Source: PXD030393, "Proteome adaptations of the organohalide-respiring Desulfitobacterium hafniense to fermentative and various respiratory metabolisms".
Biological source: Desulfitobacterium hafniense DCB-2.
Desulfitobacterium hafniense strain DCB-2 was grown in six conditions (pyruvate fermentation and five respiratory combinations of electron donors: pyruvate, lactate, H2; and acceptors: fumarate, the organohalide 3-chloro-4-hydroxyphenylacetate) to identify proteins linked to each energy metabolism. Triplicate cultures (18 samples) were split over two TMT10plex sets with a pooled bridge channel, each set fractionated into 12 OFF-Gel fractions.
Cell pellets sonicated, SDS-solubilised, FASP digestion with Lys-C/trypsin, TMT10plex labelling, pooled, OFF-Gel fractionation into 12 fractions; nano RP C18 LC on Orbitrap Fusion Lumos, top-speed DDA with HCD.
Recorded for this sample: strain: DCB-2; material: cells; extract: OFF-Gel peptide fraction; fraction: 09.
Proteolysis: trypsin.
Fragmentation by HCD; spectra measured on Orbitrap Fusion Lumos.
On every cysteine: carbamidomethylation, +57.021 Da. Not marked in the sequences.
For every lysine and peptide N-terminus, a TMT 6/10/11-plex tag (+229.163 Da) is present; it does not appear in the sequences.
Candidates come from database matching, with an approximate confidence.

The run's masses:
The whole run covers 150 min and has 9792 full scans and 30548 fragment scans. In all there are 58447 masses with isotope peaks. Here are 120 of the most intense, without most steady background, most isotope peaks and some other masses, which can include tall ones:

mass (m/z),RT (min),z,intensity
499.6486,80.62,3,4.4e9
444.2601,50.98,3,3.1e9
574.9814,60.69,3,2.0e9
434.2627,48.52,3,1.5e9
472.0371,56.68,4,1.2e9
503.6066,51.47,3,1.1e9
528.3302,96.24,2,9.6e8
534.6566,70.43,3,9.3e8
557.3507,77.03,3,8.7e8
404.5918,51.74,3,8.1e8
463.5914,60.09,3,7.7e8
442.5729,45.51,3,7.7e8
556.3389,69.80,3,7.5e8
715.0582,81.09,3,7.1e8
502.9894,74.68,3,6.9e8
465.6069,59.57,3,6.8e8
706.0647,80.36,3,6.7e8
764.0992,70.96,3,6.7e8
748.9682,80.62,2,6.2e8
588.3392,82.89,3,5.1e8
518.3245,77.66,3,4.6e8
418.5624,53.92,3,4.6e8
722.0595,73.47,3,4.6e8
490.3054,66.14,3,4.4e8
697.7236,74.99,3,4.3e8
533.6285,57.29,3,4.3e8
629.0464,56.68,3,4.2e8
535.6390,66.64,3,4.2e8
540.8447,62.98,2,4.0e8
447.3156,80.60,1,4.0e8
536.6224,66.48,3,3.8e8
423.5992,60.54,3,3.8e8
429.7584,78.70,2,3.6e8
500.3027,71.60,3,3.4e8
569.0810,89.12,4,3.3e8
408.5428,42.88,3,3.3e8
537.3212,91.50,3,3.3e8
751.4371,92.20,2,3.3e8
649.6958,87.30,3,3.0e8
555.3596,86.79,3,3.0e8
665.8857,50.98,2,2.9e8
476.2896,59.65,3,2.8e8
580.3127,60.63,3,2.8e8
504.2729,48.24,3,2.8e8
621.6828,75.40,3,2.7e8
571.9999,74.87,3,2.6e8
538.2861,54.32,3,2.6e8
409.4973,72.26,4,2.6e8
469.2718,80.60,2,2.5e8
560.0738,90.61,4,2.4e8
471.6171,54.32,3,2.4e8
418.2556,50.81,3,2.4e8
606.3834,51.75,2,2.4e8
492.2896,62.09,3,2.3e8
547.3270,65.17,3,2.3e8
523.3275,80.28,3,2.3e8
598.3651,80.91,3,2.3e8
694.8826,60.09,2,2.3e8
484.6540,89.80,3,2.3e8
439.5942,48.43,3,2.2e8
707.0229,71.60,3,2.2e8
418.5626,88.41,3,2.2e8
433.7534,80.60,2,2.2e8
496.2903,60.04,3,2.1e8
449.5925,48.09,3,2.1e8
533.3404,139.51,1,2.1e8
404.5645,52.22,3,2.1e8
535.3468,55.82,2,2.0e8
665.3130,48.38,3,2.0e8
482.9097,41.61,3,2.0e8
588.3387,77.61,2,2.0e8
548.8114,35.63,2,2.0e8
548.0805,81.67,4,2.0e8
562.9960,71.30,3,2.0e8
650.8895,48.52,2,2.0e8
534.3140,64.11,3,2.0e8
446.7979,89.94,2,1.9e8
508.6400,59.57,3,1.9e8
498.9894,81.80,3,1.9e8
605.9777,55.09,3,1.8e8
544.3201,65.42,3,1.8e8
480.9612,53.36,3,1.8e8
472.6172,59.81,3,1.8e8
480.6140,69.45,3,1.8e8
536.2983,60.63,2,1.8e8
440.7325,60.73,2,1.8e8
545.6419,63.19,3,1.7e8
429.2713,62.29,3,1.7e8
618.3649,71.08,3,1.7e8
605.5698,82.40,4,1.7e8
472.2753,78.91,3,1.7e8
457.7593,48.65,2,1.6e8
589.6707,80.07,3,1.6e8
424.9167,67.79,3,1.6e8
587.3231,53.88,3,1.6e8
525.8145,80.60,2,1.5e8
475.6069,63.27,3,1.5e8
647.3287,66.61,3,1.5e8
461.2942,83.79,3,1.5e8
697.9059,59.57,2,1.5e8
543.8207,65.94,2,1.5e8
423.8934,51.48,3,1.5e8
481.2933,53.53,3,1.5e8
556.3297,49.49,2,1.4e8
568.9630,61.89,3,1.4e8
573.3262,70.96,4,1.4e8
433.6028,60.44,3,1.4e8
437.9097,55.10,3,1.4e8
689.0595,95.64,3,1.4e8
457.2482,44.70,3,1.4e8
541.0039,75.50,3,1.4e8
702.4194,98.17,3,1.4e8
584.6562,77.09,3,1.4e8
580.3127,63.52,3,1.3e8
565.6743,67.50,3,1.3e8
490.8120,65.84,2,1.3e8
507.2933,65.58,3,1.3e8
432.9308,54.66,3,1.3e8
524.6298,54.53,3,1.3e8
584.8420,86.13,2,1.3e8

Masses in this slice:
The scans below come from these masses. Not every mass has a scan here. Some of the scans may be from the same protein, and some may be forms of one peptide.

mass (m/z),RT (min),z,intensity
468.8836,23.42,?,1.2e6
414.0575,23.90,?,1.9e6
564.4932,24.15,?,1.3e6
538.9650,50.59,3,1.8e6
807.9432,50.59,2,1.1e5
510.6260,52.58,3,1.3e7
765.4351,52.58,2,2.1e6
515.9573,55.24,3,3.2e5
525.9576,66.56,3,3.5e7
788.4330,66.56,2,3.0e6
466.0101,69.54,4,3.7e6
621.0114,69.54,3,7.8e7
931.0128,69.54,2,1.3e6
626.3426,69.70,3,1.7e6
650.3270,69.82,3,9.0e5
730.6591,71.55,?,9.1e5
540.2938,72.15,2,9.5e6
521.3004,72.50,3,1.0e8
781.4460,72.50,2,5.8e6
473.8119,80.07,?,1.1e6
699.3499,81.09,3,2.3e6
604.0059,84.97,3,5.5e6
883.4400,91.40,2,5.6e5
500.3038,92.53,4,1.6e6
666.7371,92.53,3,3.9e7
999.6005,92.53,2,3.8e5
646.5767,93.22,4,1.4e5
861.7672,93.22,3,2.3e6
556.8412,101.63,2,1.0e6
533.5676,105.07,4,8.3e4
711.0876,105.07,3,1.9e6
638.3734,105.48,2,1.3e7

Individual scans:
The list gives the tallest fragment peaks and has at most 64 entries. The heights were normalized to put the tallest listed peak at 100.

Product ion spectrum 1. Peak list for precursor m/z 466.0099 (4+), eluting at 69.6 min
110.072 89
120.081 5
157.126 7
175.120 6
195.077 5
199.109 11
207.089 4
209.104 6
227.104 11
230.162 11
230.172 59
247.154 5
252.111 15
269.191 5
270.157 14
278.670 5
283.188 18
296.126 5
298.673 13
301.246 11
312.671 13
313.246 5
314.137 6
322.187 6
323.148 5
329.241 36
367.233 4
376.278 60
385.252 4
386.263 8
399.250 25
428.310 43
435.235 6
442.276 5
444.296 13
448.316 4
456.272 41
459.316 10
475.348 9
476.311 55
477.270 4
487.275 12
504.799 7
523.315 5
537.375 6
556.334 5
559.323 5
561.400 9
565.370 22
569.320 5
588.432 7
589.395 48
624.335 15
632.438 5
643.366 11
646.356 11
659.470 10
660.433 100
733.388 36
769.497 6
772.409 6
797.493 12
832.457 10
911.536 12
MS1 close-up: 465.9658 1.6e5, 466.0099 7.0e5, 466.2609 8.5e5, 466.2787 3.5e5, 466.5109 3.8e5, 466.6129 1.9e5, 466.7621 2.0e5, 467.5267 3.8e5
Annotation:
y1: 376.278
y2: 523.315
b1: 329.241
b2: 476.311
b3: 589.395
b4: 660.433
b5: 797.493
b5++: 399.250
b6: 911.536
b6++: 456.272
b7++: 504.799
b8++: 569.320
y2-CH4SO: 459.316
a1: 301.246
a2: 448.316
a3: 561.400
a4: 632.438
a5: 769.497
int(PE-CO): 199.109
int(AH): 209.104
int(PE): 227.104
int(HN): 252.111
int(PES-H2O): 296.126
int(PES): 314.137
int(AHN): 323.148
Imm-H: 110.072
Imm-F: 120.081
whole tag: 230.172
Best match: VFIAHNPESNM[Oxidation]K [0.99]
From: 5-methylthioadenosine/S-adenosylhomocysteine deaminase (mtaD, B8FRL9)
Probably mixed in: VVHVSSDIVGR (3+), giving y1 175.120, b2 428.310, y4 444.296, y5 559.323, b3 565.370, y6 646.356, y7 733.388, y8 832.457

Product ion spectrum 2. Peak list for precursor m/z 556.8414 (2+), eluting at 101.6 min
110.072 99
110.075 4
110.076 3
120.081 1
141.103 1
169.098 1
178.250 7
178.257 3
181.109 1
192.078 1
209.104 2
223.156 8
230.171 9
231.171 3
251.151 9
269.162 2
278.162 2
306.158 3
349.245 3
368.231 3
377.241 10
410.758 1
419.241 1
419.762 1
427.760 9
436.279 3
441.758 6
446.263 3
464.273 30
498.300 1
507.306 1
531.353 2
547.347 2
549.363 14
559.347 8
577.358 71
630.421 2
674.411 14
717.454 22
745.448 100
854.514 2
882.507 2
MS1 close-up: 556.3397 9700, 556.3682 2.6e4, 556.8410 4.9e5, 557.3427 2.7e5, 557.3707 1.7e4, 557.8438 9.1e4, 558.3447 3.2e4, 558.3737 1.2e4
Annotation:
y2: 231.171
y3: 368.231
b1: 377.241
b2: 464.273
b3: 577.358
b4: 674.411
b5: 745.448
b6: 882.507
b6++: 441.758
b7++: 498.300
b2-H2O: 446.263
b3-H2O: 559.347
a1: 349.245
a2: 436.279
a3: 549.363
a5: 717.454
a6: 854.514
int(PA-CO): 141.103
int(PA): 169.098
int(AH-CO): 181.109
int(AH): 209.104
int(HL-CO): 223.156
int(HL): 251.151
int(PAH): 306.158
int(IPAH): 419.241
Imm-H: 110.072
Imm-F: 120.081
whole tag: 230.171
Best match: FSIPAHLV [0.99]
From: 5-methylthioadenosine/S-adenosylhomocysteine deaminase (mtaD, B8FRL9)

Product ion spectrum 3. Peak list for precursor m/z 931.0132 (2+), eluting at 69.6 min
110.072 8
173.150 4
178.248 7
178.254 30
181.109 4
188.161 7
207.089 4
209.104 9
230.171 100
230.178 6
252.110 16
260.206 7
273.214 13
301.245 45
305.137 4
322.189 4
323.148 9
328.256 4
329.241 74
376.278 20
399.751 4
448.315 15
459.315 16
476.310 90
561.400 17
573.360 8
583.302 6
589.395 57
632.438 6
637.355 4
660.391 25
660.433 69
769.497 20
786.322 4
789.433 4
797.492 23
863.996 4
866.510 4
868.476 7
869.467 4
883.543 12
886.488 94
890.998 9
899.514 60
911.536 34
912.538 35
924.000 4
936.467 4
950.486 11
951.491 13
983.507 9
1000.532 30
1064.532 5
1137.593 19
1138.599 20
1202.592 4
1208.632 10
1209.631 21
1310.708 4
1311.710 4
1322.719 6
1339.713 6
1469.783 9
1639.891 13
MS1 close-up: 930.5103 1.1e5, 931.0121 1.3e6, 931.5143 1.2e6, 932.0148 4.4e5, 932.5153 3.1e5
The same neutral mass as scan 1, at another charge and at about the same time. The peaks in common include scan 1's b1, b2, b3, b4, b5, b6 and y1.
Annotation:
y1: 376.278
y3: 637.355
y6: 950.486
y7: 1064.532
b1: 329.241
b2: 476.310
b3: 589.395
b4: 660.433
b5: 797.492
b6: 911.536
y2-CH4SO: 459.315
y3-CH4SO: 573.360
y4-CH4SO: 660.391
y5-CH4SO: 789.433
y6-CH4SO: 886.488
y7-CH4SO: 1000.532
y8-CH4SO: 1137.593
y9-CH4SO: 1208.632
a1: 301.245
a2: 448.315
a3: 561.400
a4: 632.438
a5: 769.497
a6: 883.543
int(IAH): 322.189
int(AHN): 323.148
Imm-H: 110.072
whole tag: 230.171
b6 iso1: 912.538
y8-CH4SO iso1: 1138.599
Best match: VFIAHNPESNM[Oxidation]K [0.99]
From: 5-methylthioadenosine/S-adenosylhomocysteine deaminase (mtaD, B8FRL9)

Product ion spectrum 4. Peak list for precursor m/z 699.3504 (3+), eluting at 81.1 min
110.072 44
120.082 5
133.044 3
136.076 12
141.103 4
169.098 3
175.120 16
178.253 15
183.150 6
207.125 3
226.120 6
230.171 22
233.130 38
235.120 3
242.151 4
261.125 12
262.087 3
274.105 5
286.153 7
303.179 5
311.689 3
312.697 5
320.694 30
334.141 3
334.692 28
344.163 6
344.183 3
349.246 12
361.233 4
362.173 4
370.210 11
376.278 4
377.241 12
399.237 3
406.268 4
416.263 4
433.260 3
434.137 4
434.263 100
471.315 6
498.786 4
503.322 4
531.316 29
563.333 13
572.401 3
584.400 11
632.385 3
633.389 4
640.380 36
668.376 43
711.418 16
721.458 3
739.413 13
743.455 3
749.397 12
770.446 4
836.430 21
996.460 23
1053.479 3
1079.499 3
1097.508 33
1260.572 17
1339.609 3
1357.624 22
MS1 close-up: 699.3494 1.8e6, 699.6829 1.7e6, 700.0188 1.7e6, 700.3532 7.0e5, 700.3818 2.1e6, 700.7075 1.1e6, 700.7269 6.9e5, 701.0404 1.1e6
Annotation:
y1: 175.120
y2: 303.179
y3: 416.263
y4: 563.333
y6: 749.397
y7: 836.430
y8: 996.460
y9: 1097.508
y10: 1260.572
y11: 1357.624
b1: 377.241
b2: 434.263
b3: 531.316
b4: 668.376
b4++: 334.692
b5: 739.413
b5++: 370.210
y2-NH3: 286.153
y3-NH3: 399.237
y9-H2O: 1079.499
y11-H2O: 1339.609
a1: 349.246
a2: 406.268
a3: 503.322
a4: 640.380
a5: 711.418
int(AP-CO): 141.103
int(AP): 169.098
int(PH-CO): 207.125
int(PY-CO): 233.130
int(PH): 235.120
int(LQ): 242.151
int(PY): 261.125
int(TC): 262.087
int(SGE): 274.105
int(GEF): 334.141
int(PYT-H2O): 344.163
int(PYT): 362.173
int(CSGE): 434.137
Imm-H: 110.072
Imm-F: 120.082
Imm-C(cam): 133.044
Imm-Y: 136.076
whole tag: 230.171
Best match: FGPHAPYTCSGEFLQR [0.99]
From: 5-methylthioadenosine/S-adenosylhomocysteine deaminase (mtaD, B8FRL9)

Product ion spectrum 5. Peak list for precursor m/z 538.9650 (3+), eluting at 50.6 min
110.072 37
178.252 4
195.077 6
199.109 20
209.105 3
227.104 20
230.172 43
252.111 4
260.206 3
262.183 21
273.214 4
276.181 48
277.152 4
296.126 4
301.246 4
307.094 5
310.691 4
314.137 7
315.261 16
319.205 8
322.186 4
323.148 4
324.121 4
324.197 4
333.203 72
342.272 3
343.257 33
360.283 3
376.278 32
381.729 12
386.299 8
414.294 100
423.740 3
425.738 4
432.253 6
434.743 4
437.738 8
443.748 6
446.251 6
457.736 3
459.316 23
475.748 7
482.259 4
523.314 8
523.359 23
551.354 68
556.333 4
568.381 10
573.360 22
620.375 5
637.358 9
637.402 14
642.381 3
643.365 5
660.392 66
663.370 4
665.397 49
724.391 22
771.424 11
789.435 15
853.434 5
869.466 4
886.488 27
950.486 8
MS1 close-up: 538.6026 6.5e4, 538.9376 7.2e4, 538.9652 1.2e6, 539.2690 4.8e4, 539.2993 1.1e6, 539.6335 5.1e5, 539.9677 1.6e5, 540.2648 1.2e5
Relative to scan 1, this peptide measures about 246.14 Da lighter. Recurring here: scan 1's y1 and y2. Moved by the same mass, divided by the ion's charge: that scan's b3 to 343.257 (b1 here), b4 to 414.294 (b2 here), b5 to 551.354 (b3 here), b5++ to 276.181 (b3++ here), b6 to 665.397 (b4 here).
Annotation:
y1: 376.278
y2: 523.314
y3: 637.358
y4: 724.391
y5: 853.434
y6: 950.486
y6++: 475.748
b1: 343.257
b2: 414.294
b3: 551.354
b3++: 276.181
b4: 665.397
b4++: 333.203
b5++: 381.729
b6++: 446.251
y2-CH4SO: 459.316
y3-CH4SO: 573.360
y4-CH4SO: 660.392
y5-CH4SO: 789.435
y6-CH4SO: 886.488
y6-CH4SO++: 443.748
b4-H2O++: 324.197
b6-NH3++: 437.738
a1: 315.261
a2: 386.299
a3: 523.359
a4: 637.402
int(PE-CO): 199.109
int(AH): 209.105
int(PE): 227.104
int(HN): 252.111
int(PES-H2O): 296.126
int(PES): 314.137
int(AHN): 323.148
Imm-H: 110.072
whole tag: 230.172
Best match: IAHNPESNM[Oxidation]K [0.99]
From: 5-methylthioadenosine/S-adenosylhomocysteine deaminase (mtaD, B8FRL9)

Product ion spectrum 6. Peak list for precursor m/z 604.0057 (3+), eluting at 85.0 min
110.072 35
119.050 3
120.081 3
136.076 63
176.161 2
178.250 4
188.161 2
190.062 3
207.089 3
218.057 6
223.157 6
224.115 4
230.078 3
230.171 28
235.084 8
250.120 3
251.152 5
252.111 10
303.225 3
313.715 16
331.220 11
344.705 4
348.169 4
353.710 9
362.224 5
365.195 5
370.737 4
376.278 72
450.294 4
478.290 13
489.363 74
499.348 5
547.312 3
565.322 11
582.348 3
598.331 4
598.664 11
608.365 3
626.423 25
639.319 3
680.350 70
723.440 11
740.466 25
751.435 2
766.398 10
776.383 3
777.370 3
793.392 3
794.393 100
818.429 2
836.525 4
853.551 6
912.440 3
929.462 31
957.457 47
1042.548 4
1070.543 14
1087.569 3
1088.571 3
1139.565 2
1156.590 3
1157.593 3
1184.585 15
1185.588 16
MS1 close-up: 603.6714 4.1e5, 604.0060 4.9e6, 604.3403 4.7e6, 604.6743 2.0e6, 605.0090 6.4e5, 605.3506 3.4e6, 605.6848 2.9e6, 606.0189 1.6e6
Annotation:
y1: 376.278
y2: 489.363
y3: 626.423
y3++: 313.715
y4: 740.466
y4++: 370.737
y5: 853.551
b1: 331.220
b2: 478.290
b3: 565.322
b4: 680.350
b5: 794.393
b6: 957.457
b7: 1070.543
b8: 1184.585
y4-NH3: 723.440
y4-NH3++: 362.224
y5-NH3: 836.525
b3-H2O: 547.312
b5-H2O: 776.383
b5-NH3: 777.370
a1: 303.225
a2: 450.294
a5: 766.398
a6: 929.462
a7: 1042.548
a8: 1156.590
parent-NH3+++: 598.331
int(HL-CO): 223.157
int(NH-CO): 224.115
int(DN): 230.078
int(HL): 251.152
int(NH): 252.111
int(LNH): 365.195
Imm-H: 110.072
Imm-F: 120.081
Imm-Y: 136.076
whole tag: 230.171
a8 iso1: 1157.593
b8 iso1: 1185.588
Best match: TFSDNYLNHLK [0.99]
From: Saccharopine dehydrogenase (Dhaf_1555, B8FP80)

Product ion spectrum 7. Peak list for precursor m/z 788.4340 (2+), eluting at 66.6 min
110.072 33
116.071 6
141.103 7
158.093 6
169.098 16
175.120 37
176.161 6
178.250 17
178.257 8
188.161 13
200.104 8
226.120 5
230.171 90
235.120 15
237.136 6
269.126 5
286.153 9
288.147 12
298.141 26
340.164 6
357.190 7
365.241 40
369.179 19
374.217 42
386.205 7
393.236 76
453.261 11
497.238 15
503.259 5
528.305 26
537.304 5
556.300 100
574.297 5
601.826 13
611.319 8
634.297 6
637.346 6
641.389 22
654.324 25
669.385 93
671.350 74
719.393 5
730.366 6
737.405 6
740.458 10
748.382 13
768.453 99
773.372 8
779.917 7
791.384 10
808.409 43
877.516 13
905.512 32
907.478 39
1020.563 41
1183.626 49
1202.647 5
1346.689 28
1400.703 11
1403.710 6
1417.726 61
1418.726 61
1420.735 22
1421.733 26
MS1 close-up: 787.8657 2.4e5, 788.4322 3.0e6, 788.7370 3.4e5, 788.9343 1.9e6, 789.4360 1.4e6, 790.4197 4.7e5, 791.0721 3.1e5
Annotation:
y1: 175.120
y3: 374.217
y4: 503.259
y5: 574.297
y6: 671.350
y7: 808.409
y8: 907.478
y9: 1020.563
y10: 1183.626
b1: 393.236
b2: 556.300
b3: 669.385
b4: 768.453
b5: 905.512
b5++: 453.261
b7++: 537.304
b8: 1202.647
b8++: 601.826
b9++: 637.346
y1-NH3: 158.093
y2-NH3: 286.153
y3-NH3: 357.190
y6-NH3: 654.324
y7-NH3: 791.384
a1: 365.241
a2: 528.305
a3: 641.389
a4: 740.458
a5: 877.516
parent-NH3++: 779.917
int(PA-CO): 141.103
int(PA): 169.098
int(AQ): 200.104
int(HP): 235.120
int(VH): 237.136
int(PAE): 298.141
int(PAEA): 369.179
int(PAEAQ): 497.238
Imm-H: 110.072
whole tag: 230.171
Best match: YYIVHPAEAQR [0.99]
From: tRNA (guanine-N(1)-)-methyltransferase C-terminal domain-containing protein (Dhaf_3756, B8FRL2)

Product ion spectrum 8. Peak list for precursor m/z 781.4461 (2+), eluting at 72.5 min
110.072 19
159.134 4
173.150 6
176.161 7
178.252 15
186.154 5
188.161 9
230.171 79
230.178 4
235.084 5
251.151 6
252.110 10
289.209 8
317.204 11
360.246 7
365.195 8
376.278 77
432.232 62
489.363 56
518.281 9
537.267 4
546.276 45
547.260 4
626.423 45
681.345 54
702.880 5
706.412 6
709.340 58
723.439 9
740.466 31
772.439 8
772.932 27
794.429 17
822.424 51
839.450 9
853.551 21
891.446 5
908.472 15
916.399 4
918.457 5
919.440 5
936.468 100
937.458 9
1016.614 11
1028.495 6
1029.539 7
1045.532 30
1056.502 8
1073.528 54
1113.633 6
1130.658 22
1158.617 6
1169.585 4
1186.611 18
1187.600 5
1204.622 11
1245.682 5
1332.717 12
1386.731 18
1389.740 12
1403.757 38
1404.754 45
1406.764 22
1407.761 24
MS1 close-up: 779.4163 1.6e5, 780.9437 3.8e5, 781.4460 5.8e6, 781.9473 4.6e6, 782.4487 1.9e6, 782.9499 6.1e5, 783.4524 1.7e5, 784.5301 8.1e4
Compared with scan 6, the neutral mass is about 248.12 Da lighter. Shared peaks include scan 6's y1, y2, y3, y4 and y5. Shifted by that mass: that scan's b3 to 317.204 (b1 here), b4 to 432.232 (b2 here), b5 to 546.276 (b3 here), b6 to 709.340 (b4 here), b7 to 822.424 (b5 here).
Annotation:
y1: 376.278
y2: 489.363
y3: 626.423
y4: 740.466
y5: 853.551
y6: 1016.614
y7: 1130.658
y8: 1245.682
b1: 317.204
b2: 432.232
b3: 546.276
b4: 709.340
b5: 822.424
b6: 936.468
b7: 1073.528
b7++: 537.267
b8: 1186.611
y4-NH3: 723.439
y7-NH3: 1113.633
b6-H2O: 918.457
b6-NH3: 919.440
b7-NH3: 1056.502
b8-NH3: 1169.585
a1: 289.209
a3: 518.281
a4: 681.345
a5: 794.429
a6: 908.472
a7: 1045.532
a8: 1158.617
parent-H2O++: 772.439
parent-NH3++: 772.932
int(HL): 251.151
int(NH): 252.110
int(LNH): 365.195
Imm-H: 110.072
whole tag: 230.171
Best match: SDNYLNHLK [0.99]
From: Saccharopine dehydrogenase (Dhaf_1555, B8FP80)

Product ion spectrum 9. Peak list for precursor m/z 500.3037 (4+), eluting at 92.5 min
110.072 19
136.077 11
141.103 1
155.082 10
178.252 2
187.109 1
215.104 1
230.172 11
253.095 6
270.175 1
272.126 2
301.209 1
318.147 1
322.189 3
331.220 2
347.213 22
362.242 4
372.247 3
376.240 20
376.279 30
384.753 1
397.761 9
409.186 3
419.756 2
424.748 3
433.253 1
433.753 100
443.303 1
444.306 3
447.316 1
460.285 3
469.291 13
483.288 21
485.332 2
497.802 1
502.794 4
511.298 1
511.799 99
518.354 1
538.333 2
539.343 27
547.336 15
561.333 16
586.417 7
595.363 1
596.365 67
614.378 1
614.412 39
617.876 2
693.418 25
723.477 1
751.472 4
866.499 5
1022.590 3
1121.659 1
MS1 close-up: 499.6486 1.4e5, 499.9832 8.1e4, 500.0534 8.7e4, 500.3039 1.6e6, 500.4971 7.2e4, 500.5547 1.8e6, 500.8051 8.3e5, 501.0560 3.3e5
Annotation:
y1: 376.279
y2: 539.343
y2++: 270.175
y3: 596.365
y4: 693.418
y4++: 347.213
b1: 331.220
b2: 444.306
b4: 614.412
b5: 751.472
b5++: 376.240
b6: 866.499
b6++: 433.753
b7++: 483.288
b8: 1022.590
b8++: 511.799
b9: 1121.659
b9++: 561.333
b10++: 617.876
b6-H2O++: 424.748
b8-H2O++: 502.794
a4: 586.417
a5: 723.477
int(PG): 155.082
int(DV-CO): 187.109
int(DV): 215.104
int(HD): 253.095
int(DVG): 272.126
int(PGY): 318.147
int(HDVG): 409.186
Imm-H: 110.072
Imm-Y: 136.077
whole tag: 230.172
Best match: TLGLHDVGVLAPGYK [0.99]
From: 5-methylthioadenosine/S-adenosylhomocysteine deaminase (mtaD, B8FRL9)

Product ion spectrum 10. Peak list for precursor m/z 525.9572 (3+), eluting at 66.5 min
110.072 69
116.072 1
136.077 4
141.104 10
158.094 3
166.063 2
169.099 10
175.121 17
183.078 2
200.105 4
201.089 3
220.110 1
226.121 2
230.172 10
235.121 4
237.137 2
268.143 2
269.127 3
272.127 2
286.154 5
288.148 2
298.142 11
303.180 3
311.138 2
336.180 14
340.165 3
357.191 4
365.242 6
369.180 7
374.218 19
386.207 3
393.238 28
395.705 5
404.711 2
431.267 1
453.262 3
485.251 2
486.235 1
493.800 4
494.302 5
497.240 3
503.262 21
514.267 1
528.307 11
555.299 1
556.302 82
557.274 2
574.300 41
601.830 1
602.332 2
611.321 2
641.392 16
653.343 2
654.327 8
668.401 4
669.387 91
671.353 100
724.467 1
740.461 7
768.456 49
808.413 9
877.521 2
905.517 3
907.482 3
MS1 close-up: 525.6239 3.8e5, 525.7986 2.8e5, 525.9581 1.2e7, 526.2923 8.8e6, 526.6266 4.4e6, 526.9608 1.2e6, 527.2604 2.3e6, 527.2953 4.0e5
The same neutral mass as scan 7, at another charge and at about the same time. The peaks in common include scan 7's b8++, y1, y3, y4, y5, y6, y7 and y8.
Annotation:
y1: 175.121
y2: 303.180
y3: 374.218
y4: 503.262
y5: 574.300
y6: 671.353
y6++: 336.180
y7: 808.413
y7++: 404.711
y8: 907.482
b1: 393.238
b2: 556.302
b3: 669.387
b4: 768.456
b5: 905.517
b5++: 453.262
b8++: 601.830
y1-NH3: 158.094
y2-NH3: 286.154
y3-NH3: 357.191
y4-H2O: 485.251
y4-NH3: 486.235
y5-NH3: 557.274
y6-H2O: 653.343
y6-NH3: 654.327
y7-H2O++: 395.705
a1: 365.242
a2: 528.307
a3: 641.392
a4: 740.461
a5: 877.521
int(PA-CO): 141.104
int(PA): 169.099
int(AE-H2O): 183.078
int(AQ): 200.105
int(AE): 201.089
int(HP): 235.121
int(VH): 237.137
int(AEA): 272.127
int(PAE): 298.142
int(PAEA): 369.180
int(PAEAQ): 497.240
Imm-H: 110.072
Imm-Y: 136.077
whole tag: 230.172
b8++ iso1: 602.332
Best match: YYIVHPAEAQR [0.99]
From: tRNA (guanine-N(1)-)-methyltransferase C-terminal domain-containing protein (Dhaf_3756, B8FRL2)

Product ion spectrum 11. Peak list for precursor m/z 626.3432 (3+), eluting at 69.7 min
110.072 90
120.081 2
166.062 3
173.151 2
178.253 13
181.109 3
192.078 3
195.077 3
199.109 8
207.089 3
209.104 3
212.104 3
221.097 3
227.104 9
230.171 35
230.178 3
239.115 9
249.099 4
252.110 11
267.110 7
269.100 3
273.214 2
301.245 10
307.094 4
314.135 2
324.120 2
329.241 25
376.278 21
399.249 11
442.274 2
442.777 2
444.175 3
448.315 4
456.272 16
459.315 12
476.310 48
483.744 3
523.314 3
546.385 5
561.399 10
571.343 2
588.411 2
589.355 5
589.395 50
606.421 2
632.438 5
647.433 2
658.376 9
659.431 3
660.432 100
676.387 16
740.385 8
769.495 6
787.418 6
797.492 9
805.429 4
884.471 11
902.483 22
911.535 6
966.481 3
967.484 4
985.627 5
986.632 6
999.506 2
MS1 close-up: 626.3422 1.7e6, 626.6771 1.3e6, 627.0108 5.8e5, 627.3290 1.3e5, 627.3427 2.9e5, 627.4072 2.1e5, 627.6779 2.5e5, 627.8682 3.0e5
Against scan 3, this peptide measures about 16.00 Da heavier. Recurring here: that scan's b1, b2, b3, b4, b5, b6 and y1. Shifted by that mass: that scan's y6 to 966.481.
Annotation:
y1: 376.278
y4: 740.385
y6: 966.481
y6++: 483.744
b1: 329.241
b2: 476.310
b3: 589.395
b4: 660.432
b5: 797.492
b5++: 399.249
b6: 911.535
b6++: 456.272
a1: 301.245
a2: 448.315
a3: 561.399
a4: 632.438
a5: 769.495
int(AH-CO): 181.109
int(PE-CO): 199.109
int(AH): 209.104
int(NP): 212.104
int(PE): 227.104
int(HN): 252.110
int(PES): 314.135
Imm-H: 110.072
Imm-F: 120.081
whole tag: 230.171
y6 iso1: 967.484
Best match: VFIAHNPESNM[Dioxidation]K [0.90]
From: 5-methylthioadenosine/S-adenosylhomocysteine deaminase (mtaD, B8FRL9)

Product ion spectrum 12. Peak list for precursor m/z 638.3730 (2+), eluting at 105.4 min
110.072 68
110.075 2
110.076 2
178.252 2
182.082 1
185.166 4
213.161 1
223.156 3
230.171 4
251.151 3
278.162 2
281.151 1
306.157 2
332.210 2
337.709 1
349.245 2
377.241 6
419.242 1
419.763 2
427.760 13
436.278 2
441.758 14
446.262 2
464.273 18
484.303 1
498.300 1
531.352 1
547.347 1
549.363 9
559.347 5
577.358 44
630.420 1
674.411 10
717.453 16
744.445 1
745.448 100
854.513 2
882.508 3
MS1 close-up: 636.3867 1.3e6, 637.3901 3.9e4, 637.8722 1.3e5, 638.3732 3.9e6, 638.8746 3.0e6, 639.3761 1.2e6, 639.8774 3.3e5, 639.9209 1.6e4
Compared with scan 2, the neutral mass is about 163.06 Da heavier. The peaks in common include scan 2's b1, b2, b3, b4, b5, b6, b6++ and b7++.
Annotation:
y1: 182.082
y2: 281.151
b1: 377.241
b2: 464.273
b3: 577.358
b4: 674.411
b5: 745.448
b6: 882.508
b6++: 441.758
b7++: 498.300
b2-H2O: 446.262
b3-H2O: 559.347
a1: 349.245
a2: 436.278
a3: 549.363
a5: 717.453
a6: 854.513
int(LV-CO): 185.166
int(LV): 213.161
int(HL-CO): 223.156
int(HL): 251.151
int(PAH): 306.157
int(IPAH): 419.242
Imm-H: 110.072
whole tag: 230.171
Best match: FSIPAHLVY [0.99]
From: 5-methylthioadenosine/S-adenosylhomocysteine deaminase (mtaD, B8FRL9)

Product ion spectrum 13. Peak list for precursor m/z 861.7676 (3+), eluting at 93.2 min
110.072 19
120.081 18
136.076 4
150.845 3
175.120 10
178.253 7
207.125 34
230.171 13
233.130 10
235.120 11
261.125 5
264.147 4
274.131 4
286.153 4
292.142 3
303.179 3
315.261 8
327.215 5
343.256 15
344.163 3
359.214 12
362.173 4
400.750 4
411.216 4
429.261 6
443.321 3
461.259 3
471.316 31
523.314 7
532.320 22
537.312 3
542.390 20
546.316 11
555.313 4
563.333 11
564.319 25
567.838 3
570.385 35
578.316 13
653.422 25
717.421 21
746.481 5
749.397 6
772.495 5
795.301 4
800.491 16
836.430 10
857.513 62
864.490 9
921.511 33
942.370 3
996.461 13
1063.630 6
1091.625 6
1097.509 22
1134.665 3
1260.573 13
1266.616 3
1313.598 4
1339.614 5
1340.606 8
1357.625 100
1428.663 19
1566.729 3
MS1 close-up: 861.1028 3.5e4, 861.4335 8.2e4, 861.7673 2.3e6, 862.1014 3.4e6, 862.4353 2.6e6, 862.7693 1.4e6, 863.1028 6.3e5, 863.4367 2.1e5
Relative to scan 4, the neutral mass is about 487.25 Da heavier. The peaks in common include that scan's y2, y4, y6, y7, y8, y9, y10 and y11. Shifted by that mass, divided by the ion's charge: scan 4's b1 to 864.490 (b5 here), b2 to 921.511 (b6 here), b4++ to 578.316 (b8++ here).
Annotation:
y1: 175.120
y2: 303.179
y4: 563.333
y6: 749.397
y7: 836.430
y8: 996.461
y9: 1097.509
y10: 1260.573
y11: 1357.625
y12: 1428.663
b1: 343.256
b2: 471.316
b3: 570.385
b4: 717.421
b5: 864.490
b6: 921.511
b8++: 578.316
y2-NH3: 286.153
y11-H2O: 1339.614
y11-NH3: 1340.606
b4-CH4SO: 653.422
b5-CH4SO: 800.491
b6-CH4SO: 857.513
b8-CH4SO: 1091.625
a1: 315.261
a2: 443.321
a3: 542.390
int(PH-CO): 207.125
int(PY-CO): 233.130
int(PH): 235.120
int(PY): 261.125
int(GPH): 292.142
int(PYT-H2O): 344.163
int(PYT): 362.173
Imm-H: 110.072
Imm-F: 120.081
Imm-Y: 136.076
whole tag: 230.171
Best match: IQVM[Oxidation]FGPHAPYTCSGEFLQR [0.99]
From: 5-methylthioadenosine/S-adenosylhomocysteine deaminase (mtaD, B8FRL9)

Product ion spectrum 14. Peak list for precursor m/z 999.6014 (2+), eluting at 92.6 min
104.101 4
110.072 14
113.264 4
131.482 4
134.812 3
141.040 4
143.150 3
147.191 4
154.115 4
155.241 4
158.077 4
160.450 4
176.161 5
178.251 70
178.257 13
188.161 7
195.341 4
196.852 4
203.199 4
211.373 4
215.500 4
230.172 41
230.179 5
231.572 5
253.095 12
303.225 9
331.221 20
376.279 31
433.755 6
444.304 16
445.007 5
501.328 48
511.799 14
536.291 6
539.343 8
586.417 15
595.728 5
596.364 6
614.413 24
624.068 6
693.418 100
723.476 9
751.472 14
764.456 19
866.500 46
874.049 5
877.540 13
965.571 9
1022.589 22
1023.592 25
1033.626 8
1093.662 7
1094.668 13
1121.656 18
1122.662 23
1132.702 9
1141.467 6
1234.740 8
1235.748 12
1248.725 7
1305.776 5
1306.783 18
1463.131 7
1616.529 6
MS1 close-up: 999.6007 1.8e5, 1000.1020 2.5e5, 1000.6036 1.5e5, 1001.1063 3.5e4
The same neutral mass as scan 9, at another charge and at about the same time. Shared peaks include that scan's b6, b8, b8++, b9, y1, y2, y3 and y4.
Annotation:
y1: 376.279
y2: 539.343
y3: 596.364
y4: 693.418
y5: 764.456
y6: 877.540
y8: 1033.626
y9: 1132.702
b1: 331.221
b2: 444.304
b3: 501.328
b4: 614.413
b5: 751.472
b6: 866.500
b7: 965.571
b8: 1022.589
b8++: 511.799
b9: 1121.656
b10: 1234.740
b11: 1305.776
a1: 303.225
a4: 586.417
a5: 723.476
a9: 1093.662
int(HD): 253.095
Imm-H: 110.072
whole tag: 230.172
b8 iso1: 1023.592
b9 iso1: 1122.662
b10 iso1: 1235.748
Best match: TLGLHDVGVLAPGYK [0.99]
From: 5-methylthioadenosine/S-adenosylhomocysteine deaminase (mtaD, B8FRL9)

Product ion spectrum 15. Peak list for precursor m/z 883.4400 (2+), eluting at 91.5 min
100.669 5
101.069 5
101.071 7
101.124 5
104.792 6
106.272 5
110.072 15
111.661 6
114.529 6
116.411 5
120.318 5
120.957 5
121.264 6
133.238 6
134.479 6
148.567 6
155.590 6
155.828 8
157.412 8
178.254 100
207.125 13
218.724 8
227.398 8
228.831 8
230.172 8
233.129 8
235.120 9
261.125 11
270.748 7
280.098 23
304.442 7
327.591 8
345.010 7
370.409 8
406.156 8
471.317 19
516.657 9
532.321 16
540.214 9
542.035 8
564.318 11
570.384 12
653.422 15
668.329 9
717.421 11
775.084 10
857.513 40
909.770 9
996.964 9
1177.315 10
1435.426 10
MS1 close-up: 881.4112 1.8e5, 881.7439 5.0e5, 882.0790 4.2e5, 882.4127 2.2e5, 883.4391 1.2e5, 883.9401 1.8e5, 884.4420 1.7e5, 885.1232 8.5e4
Compared with scan 13, this peptide measures about 817.42 Da lighter. Recurring here: that scan's b2, b3 and b4. Moved by the same mass: scan 13's y9 to 280.098 (y2 here), y11 to 540.214 (y4 here).
Annotation:
y2: 280.098
y4: 540.214
b2: 471.317
b3: 570.384
b4: 717.421
b4-CH4SO: 653.422
b6-CH4SO: 857.513
Imm-Q: 101.071
Imm-H: 110.072
whole tag: 230.172
Best match: IQVM[Oxidation]FGPHAPYTC [0.60]
From: 5-methylthioadenosine/S-adenosylhomocysteine deaminase (mtaD, B8FRL9), if the peptide is right

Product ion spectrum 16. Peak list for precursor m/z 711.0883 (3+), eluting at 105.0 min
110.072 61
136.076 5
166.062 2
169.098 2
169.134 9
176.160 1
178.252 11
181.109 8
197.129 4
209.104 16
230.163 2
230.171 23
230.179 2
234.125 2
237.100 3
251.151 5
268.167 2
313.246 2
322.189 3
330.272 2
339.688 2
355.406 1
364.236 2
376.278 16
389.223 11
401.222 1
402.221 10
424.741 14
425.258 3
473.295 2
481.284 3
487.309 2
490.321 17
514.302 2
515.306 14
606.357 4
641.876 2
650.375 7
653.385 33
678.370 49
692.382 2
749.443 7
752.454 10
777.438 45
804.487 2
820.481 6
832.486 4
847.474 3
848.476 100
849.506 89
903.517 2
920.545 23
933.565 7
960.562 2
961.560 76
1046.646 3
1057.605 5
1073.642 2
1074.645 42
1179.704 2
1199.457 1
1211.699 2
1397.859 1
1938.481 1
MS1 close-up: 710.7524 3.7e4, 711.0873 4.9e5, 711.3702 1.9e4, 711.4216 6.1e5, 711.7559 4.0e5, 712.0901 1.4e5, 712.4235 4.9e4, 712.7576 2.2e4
Annotation:
y1: 376.278
y2: 490.321
y3: 653.385
y4: 752.454
y5: 849.506
y5++: 425.258
y6: 920.545
y7: 1057.605
b2: 402.221
b3: 515.306
b4: 678.370
b5: 777.438
b6: 848.476
b7: 961.560
b8: 1074.645
b9: 1211.699
b9++: 606.357
b10++: 641.876
y2-NH3: 473.295
y5-NH3: 832.486
y6-NH3: 903.517
a3: 487.309
a4: 650.375
a5: 749.443
a6: 820.481
a7: 933.565
a8: 1046.646
int(AP): 169.098
int(PV-CO): 169.134
int(HA-CO): 181.109
int(PV): 197.129
int(HA): 209.104
int(LH): 251.151
int(APV): 268.167
int(LHA): 322.189
int(LLH): 364.236
Imm-H: 110.072
Imm-Y: 136.076
whole tag: 230.171
Best match: GDLYVALLHAPVYNK [0.99]
From: tRNA (guanine-N(1)-)-methyltransferase C-terminal domain-containing protein (Dhaf_3756, B8FRL2)

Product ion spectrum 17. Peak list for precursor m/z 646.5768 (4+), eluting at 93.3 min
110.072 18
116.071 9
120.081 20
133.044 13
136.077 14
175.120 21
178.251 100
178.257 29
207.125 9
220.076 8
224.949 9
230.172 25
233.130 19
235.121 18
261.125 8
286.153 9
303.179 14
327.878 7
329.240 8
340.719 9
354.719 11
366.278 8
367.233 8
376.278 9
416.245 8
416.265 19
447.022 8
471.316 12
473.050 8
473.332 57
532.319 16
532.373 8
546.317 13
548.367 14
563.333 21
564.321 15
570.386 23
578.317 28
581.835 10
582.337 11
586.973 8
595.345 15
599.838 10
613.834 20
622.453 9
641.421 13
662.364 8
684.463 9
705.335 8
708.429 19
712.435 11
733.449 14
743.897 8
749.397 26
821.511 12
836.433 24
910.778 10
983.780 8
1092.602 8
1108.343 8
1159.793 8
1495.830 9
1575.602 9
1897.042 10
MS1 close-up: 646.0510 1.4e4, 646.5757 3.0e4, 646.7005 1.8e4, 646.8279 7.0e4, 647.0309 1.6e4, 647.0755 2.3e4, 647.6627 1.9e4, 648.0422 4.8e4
The same neutral mass as scan 13, at another charge and at about the same time. Shared peaks include scan 13's b2, b3, b8++, y1, y2, y4, y6 and y7.
Annotation:
y1: 175.120
y2: 303.179
y3: 416.265
y4: 563.333
y6: 749.397
y7: 836.433
b2: 471.316
b3: 570.386
b8++: 578.317
b9++: 613.834
b10++: 662.364
b11++: 743.897
y2-NH3: 286.153
Imm-H: 110.072
Imm-F: 120.081
Imm-C(cam): 133.044
Imm-Y: 136.077
whole tag: 230.172
Best match: IQVM[Oxidation]FGPHAPYTCSGEFLQR [0.99]
From: 5-methylthioadenosine/S-adenosylhomocysteine deaminase (mtaD, B8FRL9)

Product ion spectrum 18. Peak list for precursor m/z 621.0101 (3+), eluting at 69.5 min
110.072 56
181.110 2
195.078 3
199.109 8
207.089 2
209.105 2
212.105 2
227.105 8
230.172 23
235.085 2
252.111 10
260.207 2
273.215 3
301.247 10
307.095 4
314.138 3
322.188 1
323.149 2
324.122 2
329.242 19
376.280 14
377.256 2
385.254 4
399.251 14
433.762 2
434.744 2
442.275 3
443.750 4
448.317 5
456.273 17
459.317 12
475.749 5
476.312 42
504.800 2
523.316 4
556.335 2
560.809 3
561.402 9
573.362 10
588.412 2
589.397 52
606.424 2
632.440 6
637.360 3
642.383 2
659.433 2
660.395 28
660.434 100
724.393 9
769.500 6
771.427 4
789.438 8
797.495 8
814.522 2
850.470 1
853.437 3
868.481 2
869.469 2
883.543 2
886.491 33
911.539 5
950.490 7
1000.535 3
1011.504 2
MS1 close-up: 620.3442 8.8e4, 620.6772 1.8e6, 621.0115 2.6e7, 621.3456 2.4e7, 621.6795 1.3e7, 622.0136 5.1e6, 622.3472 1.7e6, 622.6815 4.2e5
Same neutral mass as scan 1, in a different charge state and at about the same time. Recurring here: that scan's b4, b5, b5++, b6, b6++, b7++, y1 and y2.
Annotation:
y1: 376.280
y2: 523.316
y3: 637.360
y4: 724.393
y5: 853.437
y6: 950.490
y6++: 475.749
b1: 329.242
b2: 476.312
b3: 589.397
b4: 660.434
b5: 797.495
b5++: 399.251
b6: 911.539
b6++: 456.273
b7++: 504.800
y2-CH4SO: 459.317
y3-CH4SO: 573.362
y4-CH4SO: 660.395
y5-CH4SO: 789.438
y6-CH4SO: 886.491
y6-CH4SO++: 443.750
y7-CH4SO: 1000.535
b8-NH3++: 560.809
a1: 301.247
a2: 448.317
a3: 561.402
a4: 632.440
a5: 769.500
a6: 883.543
int(AH-CO): 181.110
int(PE-CO): 199.109
int(AH): 209.105
int(NP): 212.105
int(PE): 227.105
int(HN): 252.111
int(PES): 314.138
int(IAH): 322.188
int(AHN): 323.149
Imm-H: 110.072
whole tag: 230.172
Best match: VFIAHNPESNM[Oxidation]K [0.99]
From: 5-methylthioadenosine/S-adenosylhomocysteine deaminase (mtaD, B8FRL9)

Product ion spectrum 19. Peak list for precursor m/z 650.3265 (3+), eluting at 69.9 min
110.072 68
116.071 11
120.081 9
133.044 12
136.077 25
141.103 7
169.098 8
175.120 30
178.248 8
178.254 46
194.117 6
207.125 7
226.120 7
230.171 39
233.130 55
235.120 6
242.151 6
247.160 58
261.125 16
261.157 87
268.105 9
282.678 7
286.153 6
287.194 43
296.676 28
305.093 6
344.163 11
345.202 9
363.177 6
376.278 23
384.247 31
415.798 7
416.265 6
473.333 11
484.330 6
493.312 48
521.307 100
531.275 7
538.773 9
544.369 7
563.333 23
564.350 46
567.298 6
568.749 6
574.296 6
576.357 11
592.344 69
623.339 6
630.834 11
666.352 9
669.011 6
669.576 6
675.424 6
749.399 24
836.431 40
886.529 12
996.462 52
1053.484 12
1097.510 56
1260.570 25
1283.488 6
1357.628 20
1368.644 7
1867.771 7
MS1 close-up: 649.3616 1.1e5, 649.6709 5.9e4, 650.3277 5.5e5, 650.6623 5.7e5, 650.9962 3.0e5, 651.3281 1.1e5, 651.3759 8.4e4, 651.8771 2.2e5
Against scan 4, the neutral mass is about 147.07 Da lighter. The peaks in common include that scan's y3, y4, y6, y7, y8, y9, y10 and y11. Shifted by that mass, divided by the ion's charge: scan 4's b2 to 287.194 (b1 here), b3 to 384.247 (b2 here), b4 to 521.307 (b3 here), b4++ to 261.157 (b3++ here), b5 to 592.344 (b4 here).
Annotation:
y1: 175.120
y3: 416.265
y4: 563.333
y6: 749.399
y7: 836.431
y8: 996.462
y9: 1097.510
y10: 1260.570
y11: 1357.628
b1: 287.194
b2: 384.247
b3: 521.307
b3++: 261.157
b4: 592.344
b4++: 296.676
b5++: 345.202
y2-NH3: 286.153
a3: 493.312
a4: 564.350
int(AP-CO): 141.103
int(AP): 169.098
int(PH-CO): 207.125
int(PY-CO): 233.130
int(PH): 235.120
int(LQ): 242.151
int(PY): 261.125
int(CSG): 305.093
Imm-H: 110.072
Imm-F: 120.081
Imm-C(cam): 133.044
Imm-Y: 136.077
whole tag: 230.171
Best match: GPHAPYTCSGEFLQR [0.99]
From: 5-methylthioadenosine/S-adenosylhomocysteine deaminase (mtaD, B8FRL9)

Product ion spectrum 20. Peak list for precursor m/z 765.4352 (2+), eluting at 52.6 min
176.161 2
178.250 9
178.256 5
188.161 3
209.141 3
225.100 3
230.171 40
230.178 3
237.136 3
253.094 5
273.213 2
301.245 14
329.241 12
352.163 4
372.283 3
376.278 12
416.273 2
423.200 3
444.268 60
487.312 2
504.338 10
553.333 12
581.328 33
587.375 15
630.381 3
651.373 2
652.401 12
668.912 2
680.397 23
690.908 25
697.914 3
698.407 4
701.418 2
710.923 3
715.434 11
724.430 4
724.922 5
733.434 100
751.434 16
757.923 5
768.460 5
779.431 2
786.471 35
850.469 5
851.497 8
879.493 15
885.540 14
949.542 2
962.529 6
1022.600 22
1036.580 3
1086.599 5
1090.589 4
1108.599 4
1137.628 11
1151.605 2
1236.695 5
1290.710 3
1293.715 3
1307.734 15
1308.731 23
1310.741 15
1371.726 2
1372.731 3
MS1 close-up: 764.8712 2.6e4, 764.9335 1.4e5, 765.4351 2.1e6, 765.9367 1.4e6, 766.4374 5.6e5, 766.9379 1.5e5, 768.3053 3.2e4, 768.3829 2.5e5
Annotation:
y1: 376.278
y2: 504.338
y3: 651.373
y4: 779.431
y5: 850.469
y6: 949.542
y7: 1086.599
b1: 329.241
b2: 444.268
b3: 581.328
b4: 680.397
b5: 751.434
b6: 879.493
y2-NH3: 487.312
y3-CH4SO: 587.375
y4-CH4SO: 715.434
y5-CH4SO: 786.471
y6-CH4SO: 885.540
y7-CH4SO: 1022.600
y8-CH4SO: 1137.628
b7-CH4SO: 962.529
b8-CH4SO: 1090.589
a1: 301.245
a2: 416.273
a3: 553.333
a4: 652.401
a6: 851.497
parent-CH4SO++: 733.434
int(DHV): 352.163
int(DHVA): 423.200
whole tag: 230.171
Best match: VDHVAQM[Oxidation]QK [0.99]
From: Uncharacterized protein (Dhaf_2700, B8FWB4)

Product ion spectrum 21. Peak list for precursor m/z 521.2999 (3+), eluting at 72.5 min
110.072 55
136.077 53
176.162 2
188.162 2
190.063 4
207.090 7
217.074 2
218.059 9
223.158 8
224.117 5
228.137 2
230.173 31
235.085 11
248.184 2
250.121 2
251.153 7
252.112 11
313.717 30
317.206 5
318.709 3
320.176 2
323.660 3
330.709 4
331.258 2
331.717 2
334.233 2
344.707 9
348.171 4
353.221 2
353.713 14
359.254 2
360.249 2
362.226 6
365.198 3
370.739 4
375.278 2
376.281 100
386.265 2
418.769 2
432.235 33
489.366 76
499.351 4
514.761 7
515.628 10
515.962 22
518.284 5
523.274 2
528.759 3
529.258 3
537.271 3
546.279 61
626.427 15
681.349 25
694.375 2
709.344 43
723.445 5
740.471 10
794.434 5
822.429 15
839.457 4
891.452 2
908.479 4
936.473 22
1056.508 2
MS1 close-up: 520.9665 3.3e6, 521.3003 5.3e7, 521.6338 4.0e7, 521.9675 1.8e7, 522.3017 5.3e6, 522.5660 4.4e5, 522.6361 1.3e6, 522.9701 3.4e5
The same neutral mass as scan 8, in a different charge state and at about the same time. Shared peaks include that scan's b4, b5, b6, b7++, y1, y2, y3 and y4.
Annotation:
y1: 376.281
y2: 489.366
y3: 626.427
y3++: 313.717
y4: 740.471
y4++: 370.739
b1: 317.206
b2: 432.235
b3: 546.279
b4: 709.344
b5: 822.429
b6: 936.473
b7++: 537.271
y1-NH3: 359.254
y4-NH3: 723.445
y4-NH3++: 362.226
y5-NH3++: 418.769
b3-NH3: 529.258
b7-NH3: 1056.508
b7-NH3++: 528.759
a3: 518.284
a4: 681.349
a5: 794.434
a6: 908.479
parent-NH3+++: 515.628
int(HL-CO): 223.158
int(NH-CO): 224.117
int(LN): 228.137
int(HL): 251.153
int(NH): 252.112
int(LNH): 365.198
Imm-H: 110.072
Imm-Y: 136.077
whole tag: 230.173
Best match: SDNYLNHLK [0.99]
From: Saccharopine dehydrogenase (Dhaf_1555, B8FP80)

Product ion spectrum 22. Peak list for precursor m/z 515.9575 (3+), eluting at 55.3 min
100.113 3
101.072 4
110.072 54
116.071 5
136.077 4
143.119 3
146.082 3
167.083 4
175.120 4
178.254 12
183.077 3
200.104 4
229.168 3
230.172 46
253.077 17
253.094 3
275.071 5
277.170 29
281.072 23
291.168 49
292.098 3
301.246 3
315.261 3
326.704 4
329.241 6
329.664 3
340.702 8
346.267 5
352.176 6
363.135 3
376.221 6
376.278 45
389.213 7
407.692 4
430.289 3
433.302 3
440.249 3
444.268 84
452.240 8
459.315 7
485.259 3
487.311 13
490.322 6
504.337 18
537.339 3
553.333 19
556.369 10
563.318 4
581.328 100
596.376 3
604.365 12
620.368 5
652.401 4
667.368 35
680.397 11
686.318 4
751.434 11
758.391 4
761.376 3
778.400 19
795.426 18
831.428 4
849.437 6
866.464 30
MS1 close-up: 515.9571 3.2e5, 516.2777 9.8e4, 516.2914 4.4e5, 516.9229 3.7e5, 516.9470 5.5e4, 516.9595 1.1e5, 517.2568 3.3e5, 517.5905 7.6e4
Relative to scan 20, the neutral mass is about 15.99 Da heavier. Shared peaks include scan 20's b1, b2, b3, b4, b5, y1 and y2. Shifted by that mass: that scan's y3 to 667.368, y4 to 795.426, y5 to 866.464.
Annotation:
y1: 376.278
y2: 504.337
y3: 667.368
y4: 795.426
y5: 866.464
b1: 329.241
b2: 444.268
b3: 581.328
b3++: 291.168
b4: 680.397
b4++: 340.702
b5: 751.434
b5++: 376.221
b6++: 440.249
y2-NH3: 487.311
y4-NH3: 778.400
y5-NH3: 849.437
b3-H2O: 563.318
a1: 301.246
a3: 553.333
a4: 652.401
int(AQ): 200.104
int(DH): 253.094
int(QM[Dioxidation]): 292.098
int(AQM[Dioxidation]): 363.135
Imm-Q: 101.072
Imm-H: 110.072
whole tag: 230.172
Best match: VDHVAQM[Dioxidation]QK [0.90]
From: Uncharacterized protein (Dhaf_2700, B8FWB4)

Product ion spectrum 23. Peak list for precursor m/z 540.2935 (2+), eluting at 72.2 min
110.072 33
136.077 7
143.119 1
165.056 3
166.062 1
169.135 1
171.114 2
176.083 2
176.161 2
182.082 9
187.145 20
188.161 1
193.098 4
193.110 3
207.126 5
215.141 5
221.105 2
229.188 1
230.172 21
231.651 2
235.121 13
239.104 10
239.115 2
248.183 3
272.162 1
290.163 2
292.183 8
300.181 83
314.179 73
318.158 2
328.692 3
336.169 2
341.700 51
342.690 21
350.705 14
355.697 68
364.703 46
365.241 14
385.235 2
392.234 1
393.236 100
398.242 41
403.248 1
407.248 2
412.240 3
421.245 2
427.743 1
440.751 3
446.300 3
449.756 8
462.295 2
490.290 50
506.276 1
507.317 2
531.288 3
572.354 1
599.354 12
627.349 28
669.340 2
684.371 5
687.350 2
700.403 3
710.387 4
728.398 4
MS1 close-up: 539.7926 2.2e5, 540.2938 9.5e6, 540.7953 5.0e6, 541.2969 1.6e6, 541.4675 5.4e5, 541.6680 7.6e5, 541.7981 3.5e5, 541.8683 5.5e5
Annotation:
y1: 182.082
y2: 239.104
y6: 687.350
b1: 393.236
b2: 490.290
b3: 627.349
b4: 728.398
b4++: 364.703
b5++: 421.245
b6++: 449.756
y6-H2O: 669.340
b4-H2O: 710.387
b4-H2O++: 355.697
b5-H2O++: 412.240
b6-H2O++: 440.751
a1: 365.241
a2: 462.295
a3: 599.354
a4: 700.403
parent-H2O++: 531.288
int(LG-CO): 143.119
int(LG): 171.114
int(TL-CO): 187.145
int(PH-CO): 207.126
int(TL): 215.141
int(HT-H2O): 221.105
int(PH): 235.121
int(HT): 239.115
int(TLG): 272.162
int(PHT-H2O): 318.158
int(PHT): 336.169
int(PHTLG): 506.276
Imm-H: 110.072
Imm-Y: 136.077
whole tag: 230.172
Best match: YPHTLGY [0.95]
From: tRNA (guanine-N(1)-)-methyltransferase C-terminal domain-containing protein (Dhaf_3756, B8FRL2)

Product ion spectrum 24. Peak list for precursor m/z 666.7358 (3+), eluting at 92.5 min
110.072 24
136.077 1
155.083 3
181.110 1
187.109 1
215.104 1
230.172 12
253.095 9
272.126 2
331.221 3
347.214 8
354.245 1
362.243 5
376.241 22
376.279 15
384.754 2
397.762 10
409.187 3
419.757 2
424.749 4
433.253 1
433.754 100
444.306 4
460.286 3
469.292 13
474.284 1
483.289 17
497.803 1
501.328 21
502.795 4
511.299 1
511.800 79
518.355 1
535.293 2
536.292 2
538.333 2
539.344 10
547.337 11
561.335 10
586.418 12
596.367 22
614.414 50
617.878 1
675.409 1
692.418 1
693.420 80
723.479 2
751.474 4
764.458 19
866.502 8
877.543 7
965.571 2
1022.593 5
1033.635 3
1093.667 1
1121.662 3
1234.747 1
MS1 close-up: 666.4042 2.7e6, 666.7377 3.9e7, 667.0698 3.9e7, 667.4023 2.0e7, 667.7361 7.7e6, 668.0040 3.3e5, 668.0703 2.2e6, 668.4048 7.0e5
The same neutral mass as scan 9, in a different charge state and at about the same time. Recurring here: scan 9's b9, b9++, b10++, y1, y2, y3, y4 and y4++.
Annotation:
y1: 376.279
y2: 539.344
y3: 596.367
y4: 693.420
y4++: 347.214
y5: 764.458
y6: 877.543
y8: 1033.635
b1: 331.221
b2: 444.306
b3: 501.328
b4: 614.414
b5: 751.474
b5++: 376.241
b6: 866.502
b6++: 433.754
b7: 965.571
b7++: 483.289
b8: 1022.593
b8++: 511.800
b9: 1121.662
b9++: 561.335
b10: 1234.747
b10++: 617.878
y4-H2O: 675.409
b6-H2O++: 424.749
b7-H2O++: 474.284
b8-H2O++: 502.795
a4: 586.418
a5: 723.479
a9: 1093.667
int(PG): 155.083
int(DV-CO): 187.109
int(DV): 215.104
int(HD): 253.095
int(DVG): 272.126
int(HDVG): 409.187
Imm-H: 110.072
Imm-Y: 136.077
whole tag: 230.172
Best match: TLGLHDVGVLAPGYK [0.99]
From: 5-methylthioadenosine/S-adenosylhomocysteine deaminase (mtaD, B8FRL9)

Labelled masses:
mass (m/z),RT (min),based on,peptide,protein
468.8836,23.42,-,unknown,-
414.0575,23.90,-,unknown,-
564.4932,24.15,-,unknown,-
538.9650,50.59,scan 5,IAHNPESNM[Oxidation]K,mtaD
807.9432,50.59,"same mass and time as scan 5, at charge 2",IAHNPESNM[Oxidation]K,mtaD
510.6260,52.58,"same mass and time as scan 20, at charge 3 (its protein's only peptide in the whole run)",VDHVAQM[Oxidation]QK,Uncharacterized protein (B8FWB4) (rests on one peptide)
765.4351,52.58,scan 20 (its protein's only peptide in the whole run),VDHVAQM[Oxidation]QK,Uncharacterized protein (B8FWB4) (rests on one peptide)
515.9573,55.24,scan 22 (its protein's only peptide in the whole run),VDHVAQM[Dioxidation]QK,Uncharacterized protein (B8FWB4) (rests on one peptide)
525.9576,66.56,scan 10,YYIVHPAEAQR,tRNA (guanine-N(1)-)-methyltransferase C-terminal domain-containing protein (B8FRL2)
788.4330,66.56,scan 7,YYIVHPAEAQR,tRNA (guanine-N(1)-)-methyltransferase C-terminal domain-containing protein (B8FRL2)
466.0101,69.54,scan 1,VFIAHNPESNM[Oxidation]K,mtaD
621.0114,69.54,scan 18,VFIAHNPESNM[Oxidation]K,mtaD
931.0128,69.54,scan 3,VFIAHNPESNM[Oxidation]K,mtaD
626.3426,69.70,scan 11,VFIAHNPESNM[Dioxidation]K,mtaD
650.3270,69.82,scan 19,GPHAPYTCSGEFLQR,mtaD
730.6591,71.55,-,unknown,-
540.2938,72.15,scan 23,YPHTLGY,tRNA (guanine-N(1)-)-methyltransferase C-terminal domain-containing protein (B8FRL2)
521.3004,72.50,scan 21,SDNYLNHLK,Saccharopine dehydrogenase (B8FP80)
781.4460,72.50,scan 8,SDNYLNHLK,Saccharopine dehydrogenase (B8FP80)
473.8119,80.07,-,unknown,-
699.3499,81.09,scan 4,FGPHAPYTCSGEFLQR,mtaD
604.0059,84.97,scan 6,TFSDNYLNHLK,Saccharopine dehydrogenase (B8FP80)
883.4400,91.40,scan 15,IQVM[Oxidation]FGPHAPYTC (uncertain),"mtaD, if the peptide is right"
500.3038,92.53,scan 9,TLGLHDVGVLAPGYK,mtaD
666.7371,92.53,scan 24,TLGLHDVGVLAPGYK,mtaD
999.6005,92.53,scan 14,TLGLHDVGVLAPGYK,mtaD
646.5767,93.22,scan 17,IQVM[Oxidation]FGPHAPYTCSGEFLQR,mtaD
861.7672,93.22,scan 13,IQVM[Oxidation]FGPHAPYTCSGEFLQR,mtaD
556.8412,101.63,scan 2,FSIPAHLV,mtaD
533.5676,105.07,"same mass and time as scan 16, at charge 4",GDLYVALLHAPVYNK,tRNA (guanine-N(1)-)-methyltransferase C-terminal domain-containing protein (B8FRL2)
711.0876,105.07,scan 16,GDLYVALLHAPVYNK,tRNA (guanine-N(1)-)-methyltransferase C-terminal domain-containing protein (B8FRL2)
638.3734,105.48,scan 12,FSIPAHLVY,mtaD

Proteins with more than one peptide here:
- Scans 1, 2, 3, 4, 5, 9, 11, 12, 13, 14, 17, 18, 19 and 24: 8 peptides of 5-methylthioadenosine/S-adenosylhomocysteine deaminase (mtaD, B8FRL9). These scans cover residues 178-197, 266-277, 346-360 and 377-385 of its 431 residues. Scan 15 may belong here too.
- Scans 6, 8 and 21: 2 peptides of Saccharopine dehydrogenase (Dhaf_1555, B8FP80). These scans cover residues 251-261 of its 401 residues.
- Scans 7, 10, 16 and 23: 3 peptides of tRNA (guanine-N(1)-)-methyltransferase C-terminal domain-containing protein (Dhaf_3756, B8FRL2). These scans cover residues 2-16, 45-55 and 115-121 of its 185 residues.